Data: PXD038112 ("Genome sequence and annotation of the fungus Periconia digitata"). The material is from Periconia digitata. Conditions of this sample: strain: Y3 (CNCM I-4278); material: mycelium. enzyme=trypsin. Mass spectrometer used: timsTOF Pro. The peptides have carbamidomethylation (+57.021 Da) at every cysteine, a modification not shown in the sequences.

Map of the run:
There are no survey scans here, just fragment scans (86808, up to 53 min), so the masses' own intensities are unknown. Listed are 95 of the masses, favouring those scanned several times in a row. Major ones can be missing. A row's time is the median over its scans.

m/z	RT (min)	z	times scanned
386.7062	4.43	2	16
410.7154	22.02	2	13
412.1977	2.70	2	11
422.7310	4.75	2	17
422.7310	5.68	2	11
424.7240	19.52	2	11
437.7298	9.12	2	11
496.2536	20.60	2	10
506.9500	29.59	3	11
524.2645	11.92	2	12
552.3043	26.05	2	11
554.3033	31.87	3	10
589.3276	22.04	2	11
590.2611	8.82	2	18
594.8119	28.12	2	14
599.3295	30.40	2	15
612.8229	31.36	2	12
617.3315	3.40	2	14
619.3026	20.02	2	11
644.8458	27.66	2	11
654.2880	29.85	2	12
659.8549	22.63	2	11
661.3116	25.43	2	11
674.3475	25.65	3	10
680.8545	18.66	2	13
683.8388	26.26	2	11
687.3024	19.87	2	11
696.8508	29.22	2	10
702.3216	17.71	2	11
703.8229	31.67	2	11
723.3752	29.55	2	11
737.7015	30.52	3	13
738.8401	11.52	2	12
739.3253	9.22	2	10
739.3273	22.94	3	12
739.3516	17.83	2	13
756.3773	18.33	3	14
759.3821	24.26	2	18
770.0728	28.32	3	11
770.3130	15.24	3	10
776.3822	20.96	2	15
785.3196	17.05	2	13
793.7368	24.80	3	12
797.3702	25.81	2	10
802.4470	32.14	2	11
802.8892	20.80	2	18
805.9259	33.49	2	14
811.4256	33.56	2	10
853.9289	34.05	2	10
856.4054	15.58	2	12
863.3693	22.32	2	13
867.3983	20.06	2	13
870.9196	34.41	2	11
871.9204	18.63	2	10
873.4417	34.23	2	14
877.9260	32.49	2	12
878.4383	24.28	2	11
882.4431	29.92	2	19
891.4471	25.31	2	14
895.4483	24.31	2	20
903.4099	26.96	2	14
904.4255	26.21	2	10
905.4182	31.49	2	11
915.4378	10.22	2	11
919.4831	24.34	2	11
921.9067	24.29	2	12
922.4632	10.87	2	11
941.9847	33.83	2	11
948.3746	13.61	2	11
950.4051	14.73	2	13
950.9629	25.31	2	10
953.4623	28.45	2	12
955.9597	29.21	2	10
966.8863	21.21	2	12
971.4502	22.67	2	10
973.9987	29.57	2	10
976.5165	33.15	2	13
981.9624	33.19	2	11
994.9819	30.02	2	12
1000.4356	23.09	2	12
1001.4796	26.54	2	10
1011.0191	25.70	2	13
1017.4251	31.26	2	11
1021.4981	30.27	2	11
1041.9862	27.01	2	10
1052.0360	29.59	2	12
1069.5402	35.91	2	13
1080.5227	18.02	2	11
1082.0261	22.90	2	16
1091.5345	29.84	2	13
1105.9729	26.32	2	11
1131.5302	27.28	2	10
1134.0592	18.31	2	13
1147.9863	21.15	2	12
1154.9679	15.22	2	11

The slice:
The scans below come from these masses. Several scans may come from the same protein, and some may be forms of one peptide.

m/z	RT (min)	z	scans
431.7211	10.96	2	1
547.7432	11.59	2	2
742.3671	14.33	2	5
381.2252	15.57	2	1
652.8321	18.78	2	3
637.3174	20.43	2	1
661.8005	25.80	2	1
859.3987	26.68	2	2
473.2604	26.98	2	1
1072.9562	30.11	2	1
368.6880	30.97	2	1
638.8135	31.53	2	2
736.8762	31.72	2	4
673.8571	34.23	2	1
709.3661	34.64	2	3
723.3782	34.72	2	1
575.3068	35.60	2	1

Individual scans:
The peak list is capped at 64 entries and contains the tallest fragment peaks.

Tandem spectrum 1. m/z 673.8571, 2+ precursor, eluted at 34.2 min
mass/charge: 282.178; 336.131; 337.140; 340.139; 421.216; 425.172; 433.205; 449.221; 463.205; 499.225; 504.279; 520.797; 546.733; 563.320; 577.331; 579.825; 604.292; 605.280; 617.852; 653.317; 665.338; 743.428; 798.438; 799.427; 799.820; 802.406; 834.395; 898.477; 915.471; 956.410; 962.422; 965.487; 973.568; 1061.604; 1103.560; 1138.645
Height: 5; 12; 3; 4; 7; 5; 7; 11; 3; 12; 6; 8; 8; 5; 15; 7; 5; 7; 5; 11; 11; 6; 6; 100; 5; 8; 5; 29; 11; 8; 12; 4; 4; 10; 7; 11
Interpreted peaks:
799.43 y9
579.83 y12++ +FLV
336.13 b3 +GMF
449.22 b4 +L
834.40 b9
1103.56 b12 +GVL
665.34 parent-NH3++
Best hit: GMFLVGGGDGVLPK, 0.70
Source protein: AB hydrolase-1 domain-containing protein (PDIGIT_LOCUS2834, A0A9W4U5R2), if the peptide is right

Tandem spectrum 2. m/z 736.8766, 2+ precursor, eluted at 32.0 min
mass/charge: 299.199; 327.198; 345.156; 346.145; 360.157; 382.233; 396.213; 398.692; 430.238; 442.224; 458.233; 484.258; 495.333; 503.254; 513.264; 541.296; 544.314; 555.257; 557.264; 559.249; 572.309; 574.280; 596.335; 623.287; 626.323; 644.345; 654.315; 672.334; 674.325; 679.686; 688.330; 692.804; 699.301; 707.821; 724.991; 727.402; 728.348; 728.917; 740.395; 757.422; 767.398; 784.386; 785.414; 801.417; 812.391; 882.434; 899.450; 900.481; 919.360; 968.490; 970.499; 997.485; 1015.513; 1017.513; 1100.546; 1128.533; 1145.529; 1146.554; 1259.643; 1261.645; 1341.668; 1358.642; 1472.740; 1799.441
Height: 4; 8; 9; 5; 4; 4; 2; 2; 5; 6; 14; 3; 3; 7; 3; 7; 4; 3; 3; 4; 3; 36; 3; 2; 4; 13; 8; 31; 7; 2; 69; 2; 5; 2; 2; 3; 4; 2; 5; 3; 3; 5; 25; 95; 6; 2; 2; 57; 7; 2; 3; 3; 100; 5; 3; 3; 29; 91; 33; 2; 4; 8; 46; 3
Interpreted peaks:
503.25 y4
574.28 y5 +A
688.33 y6 +N
801.42 y7 +I
900.48 y8 +V
1015.51 y9 +D
1146.55 y10 +M
1259.64 y11 +I
327.20 b4
458.23 b5 +M
672.33 b7 +DV
785.41 b8 +I
899.45 b9 +N
970.50 b10 +A
557.26 y5-NH3
784.39 y7-NH3
442.22 y8-NH3++
997.49 y9-H2O
1128.53 y10-H2O
1341.67 y12-NH3
555.26 b6-H2O
654.32 b7-H2O
767.40 b8-H2O
882.43 b9-NH3
757.42 a8
728.35 parent-NH3++
1472.74 parent
360.16 internal-IMD
Best hit: GGVIMDVINAEQAR, 0.99
Source protein: pyridoxal 5'-phosphate synthase (glutamine hydrolyzing) (PDIGIT_LOCUS6330, A0A9W4XUF9)

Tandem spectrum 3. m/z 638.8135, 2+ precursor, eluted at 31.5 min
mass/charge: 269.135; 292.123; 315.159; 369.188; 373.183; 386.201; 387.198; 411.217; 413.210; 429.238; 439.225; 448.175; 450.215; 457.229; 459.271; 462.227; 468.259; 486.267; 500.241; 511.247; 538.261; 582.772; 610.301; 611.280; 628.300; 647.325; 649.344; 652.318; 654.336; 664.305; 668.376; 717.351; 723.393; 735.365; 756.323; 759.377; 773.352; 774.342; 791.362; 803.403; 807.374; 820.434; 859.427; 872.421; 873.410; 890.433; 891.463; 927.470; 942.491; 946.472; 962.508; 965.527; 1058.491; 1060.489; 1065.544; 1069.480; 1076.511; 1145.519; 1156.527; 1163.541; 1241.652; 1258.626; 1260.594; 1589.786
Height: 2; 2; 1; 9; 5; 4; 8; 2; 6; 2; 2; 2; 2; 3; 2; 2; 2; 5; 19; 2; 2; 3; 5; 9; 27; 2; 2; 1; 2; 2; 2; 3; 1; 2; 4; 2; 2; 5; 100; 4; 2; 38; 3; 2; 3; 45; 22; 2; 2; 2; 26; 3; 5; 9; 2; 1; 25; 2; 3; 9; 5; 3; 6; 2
Interpreted peaks: nothing assigned
Best hit: unidentified

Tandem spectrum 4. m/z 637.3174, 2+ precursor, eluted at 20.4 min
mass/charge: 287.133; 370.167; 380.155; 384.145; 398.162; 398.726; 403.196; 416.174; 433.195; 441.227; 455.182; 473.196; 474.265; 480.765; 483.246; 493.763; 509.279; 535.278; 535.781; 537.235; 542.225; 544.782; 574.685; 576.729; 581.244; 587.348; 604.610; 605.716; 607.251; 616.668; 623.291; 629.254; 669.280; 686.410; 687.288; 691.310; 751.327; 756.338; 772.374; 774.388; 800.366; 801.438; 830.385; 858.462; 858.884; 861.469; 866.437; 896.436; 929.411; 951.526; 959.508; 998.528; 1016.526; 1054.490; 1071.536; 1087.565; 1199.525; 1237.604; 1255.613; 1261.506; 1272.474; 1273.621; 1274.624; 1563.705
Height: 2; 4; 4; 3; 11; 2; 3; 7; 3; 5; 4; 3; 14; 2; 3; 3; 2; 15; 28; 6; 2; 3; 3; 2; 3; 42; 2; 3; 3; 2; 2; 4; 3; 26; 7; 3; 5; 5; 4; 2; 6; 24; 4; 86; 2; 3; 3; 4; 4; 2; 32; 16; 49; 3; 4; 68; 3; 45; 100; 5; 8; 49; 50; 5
Interpreted peaks:
474.27 y4
587.35 y5 +I
686.41 y6 +V
801.44 y7 +D
858.46 y8 +G
959.51 y9 +T
1016.53 y10 +G
1087.57 y11 +A
416.17 b5
473.20 b6 +G
687.29 b8 +DV
800.37 b9 +I
929.41 b10 +E
998.53 y10-H2O
535.28 y11-H2O++
535.78 y11-NH3++
398.16 b5-H2O
455.18 b6-H2O
669.28 b8-H2O
772.37 a9
1273.62 parent
287.13 internal-AGTG
1274.62 parent iso1
Best hit: GEAGTGDVIEAVR, 0.99
Source protein: pyridoxal 5'-phosphate synthase (glutamine hydrolyzing) (PDIGIT_LOCUS6330, A0A9W4XUF9)

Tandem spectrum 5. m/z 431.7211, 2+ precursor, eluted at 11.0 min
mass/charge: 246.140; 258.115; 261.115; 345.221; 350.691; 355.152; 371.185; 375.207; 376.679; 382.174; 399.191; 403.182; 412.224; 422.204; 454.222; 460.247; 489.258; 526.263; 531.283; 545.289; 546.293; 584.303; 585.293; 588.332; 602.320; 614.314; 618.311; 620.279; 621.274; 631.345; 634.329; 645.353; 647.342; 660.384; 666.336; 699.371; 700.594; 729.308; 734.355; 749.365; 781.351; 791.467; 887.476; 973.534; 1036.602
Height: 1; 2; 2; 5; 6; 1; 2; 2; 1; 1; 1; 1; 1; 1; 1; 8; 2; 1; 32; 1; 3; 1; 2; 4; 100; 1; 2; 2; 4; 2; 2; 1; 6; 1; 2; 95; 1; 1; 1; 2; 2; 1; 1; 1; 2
Interpreted peaks:
345.22 y3 +VAR
460.25 y4 +D
531.28 y5 +A
602.32 y6 +A
699.37 y7 +P
585.29 y6-NH3
454.22 internal-PAADV
Best hit: YPAADVAR, 0.99
Source protein: Protein transport protein SEC31 (PDIGIT_LOCUS12318, A0A9W4XVD1)

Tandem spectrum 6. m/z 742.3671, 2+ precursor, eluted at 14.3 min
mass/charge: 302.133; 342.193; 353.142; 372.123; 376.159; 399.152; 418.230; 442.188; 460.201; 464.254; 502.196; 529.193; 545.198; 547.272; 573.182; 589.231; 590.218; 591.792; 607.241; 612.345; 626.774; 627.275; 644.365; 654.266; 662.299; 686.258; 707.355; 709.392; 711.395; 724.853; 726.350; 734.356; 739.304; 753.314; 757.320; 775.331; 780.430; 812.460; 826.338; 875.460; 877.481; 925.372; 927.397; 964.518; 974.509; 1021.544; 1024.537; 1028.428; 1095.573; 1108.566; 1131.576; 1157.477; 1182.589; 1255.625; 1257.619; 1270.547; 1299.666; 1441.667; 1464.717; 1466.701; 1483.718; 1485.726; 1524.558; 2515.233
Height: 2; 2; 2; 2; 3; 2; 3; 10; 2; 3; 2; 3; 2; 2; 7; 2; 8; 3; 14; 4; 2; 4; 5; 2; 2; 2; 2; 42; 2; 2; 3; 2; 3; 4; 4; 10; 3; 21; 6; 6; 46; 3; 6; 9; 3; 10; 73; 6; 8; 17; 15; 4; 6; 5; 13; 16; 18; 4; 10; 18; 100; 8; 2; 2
Interpreted peaks:
612.35 y6
709.39 y7 +P
780.43 y8 +A
877.48 y9 +P
964.52 y10 +S
1021.54 y11 +G
1108.57 y12 +S
1255.63 y13 +F
376.16 b3 +NNF
607.24 b6 +SGS
775.33 b8 +PA
502.20 b5-H2O
589.23 b6-H2O
590.22 b6-NH3
757.32 b8-H2O
1483.72 parent
Best hit: NNFSGSPAPPPAATR, 0.99
Source protein: Protein transport protein SEC31 (PDIGIT_LOCUS12318, A0A9W4XVD1)
Another precursor seems to contribute: AETSAPDPAPTTVAR (2+), giving b3 302.13, b5 460.20, y6 644.37, y8 812.46, y10 1024.54, y11 1095.57

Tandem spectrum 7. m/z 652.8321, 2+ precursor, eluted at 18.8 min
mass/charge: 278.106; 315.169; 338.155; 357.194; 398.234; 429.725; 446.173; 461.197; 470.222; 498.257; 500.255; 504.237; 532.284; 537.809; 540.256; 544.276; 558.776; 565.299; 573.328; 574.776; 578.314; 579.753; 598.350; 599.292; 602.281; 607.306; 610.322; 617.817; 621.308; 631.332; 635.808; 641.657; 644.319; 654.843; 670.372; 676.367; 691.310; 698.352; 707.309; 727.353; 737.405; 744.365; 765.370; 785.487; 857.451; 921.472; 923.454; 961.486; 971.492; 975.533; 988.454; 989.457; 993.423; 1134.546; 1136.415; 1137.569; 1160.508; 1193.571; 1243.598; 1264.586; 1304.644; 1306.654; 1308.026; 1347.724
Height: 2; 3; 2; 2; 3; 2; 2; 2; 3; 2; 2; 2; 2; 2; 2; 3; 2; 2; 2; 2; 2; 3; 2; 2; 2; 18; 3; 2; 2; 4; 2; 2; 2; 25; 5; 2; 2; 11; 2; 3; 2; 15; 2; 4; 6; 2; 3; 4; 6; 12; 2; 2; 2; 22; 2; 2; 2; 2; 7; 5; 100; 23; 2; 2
Interpreted peaks:
607.31 y5
744.37 y6 +H
857.45 y7 +L
971.49 y8 +N
1134.55 y9 +Y
698.35 b6
558.78 y9-H2O++
544.28 b5-NH3
644.32 parent-NH3++
Best hit: AVYNLHPSFEK, 0.99
Source protein: YEATS domain-containing protein (PDIGIT_LOCUS5798, A0A9W4UAN2)

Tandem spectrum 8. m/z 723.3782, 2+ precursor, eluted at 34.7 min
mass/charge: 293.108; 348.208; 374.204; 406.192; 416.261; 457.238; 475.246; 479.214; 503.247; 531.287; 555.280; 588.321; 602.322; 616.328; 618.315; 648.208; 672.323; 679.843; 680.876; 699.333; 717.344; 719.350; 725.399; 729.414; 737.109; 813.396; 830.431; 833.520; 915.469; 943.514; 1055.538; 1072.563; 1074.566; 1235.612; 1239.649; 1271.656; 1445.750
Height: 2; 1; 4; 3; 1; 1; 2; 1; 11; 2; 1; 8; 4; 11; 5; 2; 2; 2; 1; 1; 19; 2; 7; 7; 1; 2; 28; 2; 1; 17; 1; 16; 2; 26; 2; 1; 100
Interpreted peaks:
416.26 y3 +LQR
531.29 y4 +D
602.32 y5 +A
717.34 y6 +D
830.43 y7 +L
943.51 y8 +I
1072.56 y9 +E
1235.61 y10 +Y
618.32 y10++
374.20 b3 +PIY
503.25 b4 +E
616.33 b5 +I
729.41 b6 +L
915.47 b8 +DA
1271.66 b11 +DLQ
699.33 y6-H2O
813.40 y7-NH3
1055.54 y9-NH3
1445.75 parent
406.19 internal-IYE
Best hit: PIYEILDADLQR, 0.99
Source protein: Protein transport protein SEC31 (PDIGIT_LOCUS12318, A0A9W4XVD1)

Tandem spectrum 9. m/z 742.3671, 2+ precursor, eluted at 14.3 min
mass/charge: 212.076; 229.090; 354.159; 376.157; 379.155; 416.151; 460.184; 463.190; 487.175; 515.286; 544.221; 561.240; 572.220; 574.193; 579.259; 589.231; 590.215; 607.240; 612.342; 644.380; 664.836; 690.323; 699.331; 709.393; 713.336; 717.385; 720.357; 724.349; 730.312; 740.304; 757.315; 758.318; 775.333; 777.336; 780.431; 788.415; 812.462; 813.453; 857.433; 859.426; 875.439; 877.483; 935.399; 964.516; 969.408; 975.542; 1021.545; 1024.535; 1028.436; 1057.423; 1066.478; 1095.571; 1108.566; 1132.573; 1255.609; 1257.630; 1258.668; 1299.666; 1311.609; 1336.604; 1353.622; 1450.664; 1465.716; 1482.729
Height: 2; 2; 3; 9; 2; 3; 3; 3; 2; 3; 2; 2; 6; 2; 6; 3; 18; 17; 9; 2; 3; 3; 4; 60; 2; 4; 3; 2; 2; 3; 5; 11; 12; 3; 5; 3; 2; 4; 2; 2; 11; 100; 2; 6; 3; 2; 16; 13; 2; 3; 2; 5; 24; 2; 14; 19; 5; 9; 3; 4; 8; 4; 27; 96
The same precursor as scan 6 and at about the same time. Recurring here: that scan's b8, y6, y7, y8, y9, y10, y11 and y12.
Interpreted peaks:
515.29 y5
612.34 y6 +P
709.39 y7 +P
780.43 y8 +A
877.48 y9 +P
964.52 y10 +S
1021.55 y11 +G
1108.57 y12 +S
229.09 b2 +NN
376.16 b3 +F
463.19 b4 +S
607.24 b6 +GS
775.33 b8 +PA
1066.48 b11 +PPP
589.23 b6-H2O
590.22 b6-NH3
757.32 b8-H2O
Best hit: NNFSGSPAPPPAATR, 0.99
Source protein: Protein transport protein SEC31 (PDIGIT_LOCUS12318, A0A9W4XVD1)

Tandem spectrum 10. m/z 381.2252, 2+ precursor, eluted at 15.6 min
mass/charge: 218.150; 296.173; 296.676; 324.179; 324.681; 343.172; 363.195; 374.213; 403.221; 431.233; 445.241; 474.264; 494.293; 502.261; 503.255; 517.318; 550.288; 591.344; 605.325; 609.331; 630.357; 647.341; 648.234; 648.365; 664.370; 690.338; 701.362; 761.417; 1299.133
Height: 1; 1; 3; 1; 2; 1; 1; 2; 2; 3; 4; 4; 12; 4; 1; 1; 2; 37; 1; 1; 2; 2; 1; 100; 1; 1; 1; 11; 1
Interpreted peaks:
218.15 y2 +AK
494.29 y4 +LY
591.34 y5 +P
296.17 y5++
648.37 y6 +G
445.24 internal-PLYA
Best hit: LGPLYAK, 0.85
Source protein: Protein transport protein SEC31 (PDIGIT_LOCUS12318, A0A9W4XVD1)

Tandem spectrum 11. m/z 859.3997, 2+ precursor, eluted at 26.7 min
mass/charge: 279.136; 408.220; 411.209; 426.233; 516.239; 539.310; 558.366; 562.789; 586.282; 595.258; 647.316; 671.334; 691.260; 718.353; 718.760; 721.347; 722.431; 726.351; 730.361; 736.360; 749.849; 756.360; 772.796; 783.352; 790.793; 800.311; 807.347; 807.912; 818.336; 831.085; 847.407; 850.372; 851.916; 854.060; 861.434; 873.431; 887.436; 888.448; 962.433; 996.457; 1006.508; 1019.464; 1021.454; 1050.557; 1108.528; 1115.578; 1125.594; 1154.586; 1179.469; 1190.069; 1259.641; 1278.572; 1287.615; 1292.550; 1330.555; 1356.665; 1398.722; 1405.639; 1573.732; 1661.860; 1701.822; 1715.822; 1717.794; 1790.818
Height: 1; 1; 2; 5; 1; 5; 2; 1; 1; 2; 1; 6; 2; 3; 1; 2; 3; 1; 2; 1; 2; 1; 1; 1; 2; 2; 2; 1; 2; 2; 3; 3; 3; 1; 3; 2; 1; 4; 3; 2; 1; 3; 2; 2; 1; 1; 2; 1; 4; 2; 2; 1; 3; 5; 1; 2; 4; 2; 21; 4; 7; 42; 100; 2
Interpreted peaks:
647.32 y5
718.35 y6 +A
847.41 y7 +E
962.43 y8 +D
1019.46 y9 +G
1179.47 y10 +C
1292.55 y11 +I
1405.64 y12 +I
1573.73 y14 +PA
426.23 b5
539.31 b6 +I
756.36 b8 +CG
408.22 b5-H2O
850.37 parent-H2O++
Best hit: GSPAIICGDEAEEELK, 0.99
Source protein: Uncharacterized protein (PDIGIT_LOCUS6016, A0A9W4UDF5)

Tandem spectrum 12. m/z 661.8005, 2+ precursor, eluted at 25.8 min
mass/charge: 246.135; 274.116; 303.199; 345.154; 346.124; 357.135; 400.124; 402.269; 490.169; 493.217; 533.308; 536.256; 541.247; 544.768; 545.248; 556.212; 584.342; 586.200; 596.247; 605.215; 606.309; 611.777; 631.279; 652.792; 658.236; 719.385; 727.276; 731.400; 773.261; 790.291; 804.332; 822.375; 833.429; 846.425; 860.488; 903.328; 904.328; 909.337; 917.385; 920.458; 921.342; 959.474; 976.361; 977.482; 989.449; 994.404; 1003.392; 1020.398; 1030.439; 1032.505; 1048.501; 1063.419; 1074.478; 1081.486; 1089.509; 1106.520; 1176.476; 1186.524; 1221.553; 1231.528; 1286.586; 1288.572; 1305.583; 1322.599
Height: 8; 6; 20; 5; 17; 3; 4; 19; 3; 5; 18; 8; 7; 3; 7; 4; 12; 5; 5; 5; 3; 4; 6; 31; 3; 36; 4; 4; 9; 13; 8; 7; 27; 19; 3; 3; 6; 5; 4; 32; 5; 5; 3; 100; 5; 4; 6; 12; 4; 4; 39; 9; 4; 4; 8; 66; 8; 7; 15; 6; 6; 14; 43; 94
Interpreted peaks:
303.20 y3 +GVK
402.27 y4 +V
533.31 y5 +M
719.39 y6 +W
833.43 y7 +N
920.46 y8 +S
977.48 y9 +G
1106.52 y10 +E
1221.55 y11 +D
346.12 b3 +TDE
490.17 b5 +GS
790.29 b7 +NW
921.34 b8 +M
1020.40 b9 +V
1176.48 b11 +GV
959.47 y9-H2O
1089.51 y10-NH3
544.77 y10-H2O++
545.25 y10-NH3++
586.20 b6-H2O
773.26 b7-NH3
903.33 b8-H2O
1003.39 b9-NH3
652.79 parent-H2O++
1322.60 parent
Best hit: TDEGSNWMVGVK, 0.99
Source protein: Protein transport protein SEC31 (PDIGIT_LOCUS12318, A0A9W4XVD1)
Another precursor seems to contribute: CIAMDGTEGLVR (2+), giving b3 345.15, y7 731.40, y8 846.43, y10 1048.50

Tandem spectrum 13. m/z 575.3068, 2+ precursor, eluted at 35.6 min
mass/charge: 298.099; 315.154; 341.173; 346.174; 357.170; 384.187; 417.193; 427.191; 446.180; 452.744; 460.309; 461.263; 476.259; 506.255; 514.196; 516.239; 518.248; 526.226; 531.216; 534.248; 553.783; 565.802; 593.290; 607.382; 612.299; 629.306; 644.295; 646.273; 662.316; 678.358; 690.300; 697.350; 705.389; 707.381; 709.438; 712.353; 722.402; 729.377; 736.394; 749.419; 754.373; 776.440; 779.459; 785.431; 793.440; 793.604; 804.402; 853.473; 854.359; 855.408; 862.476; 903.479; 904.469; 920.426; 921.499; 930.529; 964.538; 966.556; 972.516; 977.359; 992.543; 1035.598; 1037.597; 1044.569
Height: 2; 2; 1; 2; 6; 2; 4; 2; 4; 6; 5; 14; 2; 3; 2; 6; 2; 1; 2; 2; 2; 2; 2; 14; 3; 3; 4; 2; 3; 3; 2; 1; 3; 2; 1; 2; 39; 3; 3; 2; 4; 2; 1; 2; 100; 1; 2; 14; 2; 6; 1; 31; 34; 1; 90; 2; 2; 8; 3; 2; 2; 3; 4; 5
Interpreted peaks:
460.31 y4
607.38 y5 +F
722.40 y6 +D
793.44 y7 +A
921.50 y8 +Q
461.26 y8++
357.17 b3 +DIQ
690.30 b6 +ADF
705.39 y6-NH3
903.48 y8-H2O
904.47 y8-NH3
452.74 y8-NH3++
Best hit: DIQADFSLLK, 0.99
Source protein: pyridoxal 5'-phosphate synthase (glutamine hydrolyzing) (PDIGIT_LOCUS6330, A0A9W4XUF9)

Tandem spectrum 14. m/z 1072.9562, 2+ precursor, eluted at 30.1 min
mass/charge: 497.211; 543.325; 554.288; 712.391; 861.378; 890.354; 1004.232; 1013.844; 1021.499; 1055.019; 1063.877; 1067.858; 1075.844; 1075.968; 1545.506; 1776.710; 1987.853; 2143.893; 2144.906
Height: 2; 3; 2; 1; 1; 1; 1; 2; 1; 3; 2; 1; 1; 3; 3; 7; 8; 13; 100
Interpreted peaks: nothing assigned
Best hit: unidentified

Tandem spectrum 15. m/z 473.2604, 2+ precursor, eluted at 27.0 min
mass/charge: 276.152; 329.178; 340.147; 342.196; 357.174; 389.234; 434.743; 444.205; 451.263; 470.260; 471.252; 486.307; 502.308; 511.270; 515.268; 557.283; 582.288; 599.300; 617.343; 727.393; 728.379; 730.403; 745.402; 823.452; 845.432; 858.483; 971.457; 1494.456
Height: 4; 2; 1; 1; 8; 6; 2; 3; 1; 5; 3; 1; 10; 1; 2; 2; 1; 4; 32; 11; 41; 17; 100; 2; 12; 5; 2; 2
Interpreted peaks:
276.15 y2 +EK
389.23 y3 +I
617.34 y5 +DL
745.40 y6 +Q
858.48 y7 +L
329.18 b3 +SLQ
444.21 b4 +D
557.28 b5 +L
727.39 y6-H2O
728.38 y6-NH3
342.20 internal-DLI
357.17 internal-LQD
Best hit: SLQDLIEK, 0.99
Source protein: Protein transport protein SEC31 (PDIGIT_LOCUS12318, A0A9W4XVD1)

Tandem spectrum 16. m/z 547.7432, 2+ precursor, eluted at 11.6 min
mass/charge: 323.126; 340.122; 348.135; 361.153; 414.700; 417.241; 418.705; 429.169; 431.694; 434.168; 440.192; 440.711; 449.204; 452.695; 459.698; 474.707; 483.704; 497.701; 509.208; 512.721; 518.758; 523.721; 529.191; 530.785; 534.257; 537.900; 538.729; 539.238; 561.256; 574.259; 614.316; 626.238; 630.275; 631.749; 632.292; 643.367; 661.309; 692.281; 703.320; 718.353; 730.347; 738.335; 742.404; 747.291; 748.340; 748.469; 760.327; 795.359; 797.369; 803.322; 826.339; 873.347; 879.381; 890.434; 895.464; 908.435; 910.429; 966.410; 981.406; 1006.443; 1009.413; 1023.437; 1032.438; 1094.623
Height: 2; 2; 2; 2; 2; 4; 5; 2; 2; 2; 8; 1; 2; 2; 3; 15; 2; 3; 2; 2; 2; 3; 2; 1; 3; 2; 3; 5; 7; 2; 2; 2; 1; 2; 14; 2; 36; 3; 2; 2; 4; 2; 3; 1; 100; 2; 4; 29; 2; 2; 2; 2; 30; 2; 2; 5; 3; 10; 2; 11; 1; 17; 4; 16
Interpreted peaks:
417.24 y3 +ELR
661.31 y5 +DE
748.34 y6 +S
879.38 y7 +M
440.19 y7++
966.41 y8 +S
483.70 y8++
1023.44 y9 +G
434.17 b5
474.71 y8-H2O++
538.73 parent-H2O++
Best hit: AGSMSDEELR, 0.99
Source protein: pyridoxal 5'-phosphate synthase (glutamine hydrolyzing) (PDIGIT_LOCUS6330, A0A9W4XUF9)

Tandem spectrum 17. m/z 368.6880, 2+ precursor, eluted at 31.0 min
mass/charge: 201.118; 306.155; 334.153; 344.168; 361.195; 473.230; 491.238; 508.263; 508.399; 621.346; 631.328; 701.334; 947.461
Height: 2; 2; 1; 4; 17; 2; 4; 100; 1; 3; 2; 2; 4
Interpreted peaks:
508.26 y5
621.35 y6 +L
631.33 b6
Best hit: DLTSLTS, 0.95
Source protein: AB hydrolase-1 domain-containing protein (PDIGIT_LOCUS2834, A0A9W4U5R2)

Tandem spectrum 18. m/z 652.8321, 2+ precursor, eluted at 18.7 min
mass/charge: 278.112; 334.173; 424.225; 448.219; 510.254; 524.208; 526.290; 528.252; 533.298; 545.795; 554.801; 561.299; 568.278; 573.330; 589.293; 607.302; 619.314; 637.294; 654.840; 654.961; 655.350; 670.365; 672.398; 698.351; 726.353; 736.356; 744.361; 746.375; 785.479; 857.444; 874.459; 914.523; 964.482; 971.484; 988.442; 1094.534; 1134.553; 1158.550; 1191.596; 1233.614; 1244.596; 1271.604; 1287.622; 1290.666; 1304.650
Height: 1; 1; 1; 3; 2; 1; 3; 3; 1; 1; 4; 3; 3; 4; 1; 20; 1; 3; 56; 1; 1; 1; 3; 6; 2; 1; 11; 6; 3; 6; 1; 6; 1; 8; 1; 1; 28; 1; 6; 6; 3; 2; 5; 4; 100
Same precursor as scan 7 and at about the same time. Shared peaks include scan 7's b6, y5, y6, y7, y8 and y9.
Interpreted peaks:
510.25 y4
607.30 y5 +P
744.36 y6 +H
857.44 y7 +L
971.48 y8 +N
1134.55 y9 +Y
1233.61 y10 +V
334.17 b3 +AVY
448.22 b4 +N
561.30 b5 +L
698.35 b6 +H
1158.55 b10
589.29 y5-H2O
726.35 y6-H2O
670.37 a6
1304.65 parent
528.25 internal-YNLH
Best hit: AVYNLHPSFEK, 0.99
Source protein: YEATS domain-containing protein (PDIGIT_LOCUS5798, A0A9W4UAN2)

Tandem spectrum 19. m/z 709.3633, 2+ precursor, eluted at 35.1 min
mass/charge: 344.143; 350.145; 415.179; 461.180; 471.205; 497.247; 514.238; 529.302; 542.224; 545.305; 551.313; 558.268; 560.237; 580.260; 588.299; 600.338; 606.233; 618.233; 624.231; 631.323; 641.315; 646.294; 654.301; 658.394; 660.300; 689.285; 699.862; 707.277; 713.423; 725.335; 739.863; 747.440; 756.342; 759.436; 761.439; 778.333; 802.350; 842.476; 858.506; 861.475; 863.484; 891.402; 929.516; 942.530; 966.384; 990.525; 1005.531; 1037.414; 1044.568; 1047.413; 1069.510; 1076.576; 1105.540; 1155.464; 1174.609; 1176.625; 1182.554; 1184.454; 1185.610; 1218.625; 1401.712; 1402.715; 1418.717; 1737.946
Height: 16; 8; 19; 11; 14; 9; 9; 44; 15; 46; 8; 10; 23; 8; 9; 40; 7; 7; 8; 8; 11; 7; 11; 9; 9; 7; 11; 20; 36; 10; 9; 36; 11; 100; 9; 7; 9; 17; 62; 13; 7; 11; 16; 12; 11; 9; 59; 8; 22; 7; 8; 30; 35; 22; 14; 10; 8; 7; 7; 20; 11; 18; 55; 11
Interpreted peaks:
545.31 y5
658.39 y6 +I
759.44 y7 +T
858.51 y8 +V
1044.57 y10 +DA
588.30 y11++ +M
560.24 b5
542.22 b5-H2O
Best hit: EIMDAVTIPVMAK, 0.90
Source protein: pyridoxal 5'-phosphate synthase (glutamine hydrolyzing) (PDIGIT_LOCUS6330, A0A9W4XUF9)

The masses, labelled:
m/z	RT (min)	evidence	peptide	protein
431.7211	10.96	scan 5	YPAADVAR	Protein transport protein SEC31 (A0A9W4XVD1)
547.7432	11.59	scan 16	AGSMSDEELR	pyridoxal 5'-phosphate synthase (glutamine hydrolyzing) (A0A9W4XUF9)
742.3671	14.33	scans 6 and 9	NNFSGSPAPPPAATR	Protein transport protein SEC31 (A0A9W4XVD1)
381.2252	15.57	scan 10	LGPLYAK	Protein transport protein SEC31 (A0A9W4XVD1)
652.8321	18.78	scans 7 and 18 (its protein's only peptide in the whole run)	AVYNLHPSFEK	YEATS domain-containing protein (A0A9W4UAN2) (rests on one peptide)
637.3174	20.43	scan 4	GEAGTGDVIEAVR	pyridoxal 5'-phosphate synthase (glutamine hydrolyzing) (A0A9W4XUF9)
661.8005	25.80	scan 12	TDEGSNWMVGVK	Protein transport protein SEC31 (A0A9W4XVD1)
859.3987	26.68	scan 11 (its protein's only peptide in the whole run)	GSPAIICGDEAEEELK	Uncharacterized protein (A0A9W4UDF5) (rests on one peptide)
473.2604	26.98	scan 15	SLQDLIEK	Protein transport protein SEC31 (A0A9W4XVD1)
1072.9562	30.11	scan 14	unassigned	-
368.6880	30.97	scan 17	DLTSLTS	AB hydrolase-1 domain-containing protein (A0A9W4U5R2)
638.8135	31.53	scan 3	unassigned	-
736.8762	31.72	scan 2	GGVIMDVINAEQAR	pyridoxal 5'-phosphate synthase (glutamine hydrolyzing) (A0A9W4XUF9)
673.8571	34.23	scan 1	GMFLVGGGDGVLPK (uncertain)	AB hydrolase-1 domain-containing protein (A0A9W4U5R2), if the peptide is right
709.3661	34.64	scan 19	EIMDAVTIPVMAK	pyridoxal 5'-phosphate synthase (glutamine hydrolyzing) (A0A9W4XUF9)
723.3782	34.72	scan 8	PIYEILDADLQR	Protein transport protein SEC31 (A0A9W4XVD1)
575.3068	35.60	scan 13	DIQADFSLLK	pyridoxal 5'-phosphate synthase (glutamine hydrolyzing) (A0A9W4XUF9)

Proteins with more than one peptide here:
- Scans 2, 4, 13, 16 and 19: 5 peptides of pyridoxal 5'-phosphate synthase (glutamine hydrolyzing) (PDIGIT_LOCUS6330, A0A9W4XUF9). These scans cover residues 33-46, 83-95, 164-176, 188-197 and 202-211 of its 308 residues.
- Scans 5, 6, 8, 9, 10, 12 and 15: 6 peptides of Protein transport protein SEC31 (PDIGIT_LOCUS12318, A0A9W4XVD1). These scans cover residues 699-706, 729-735, 763-770, 879-893, 1131-1142 and 1210-1221 of its 1232 residues.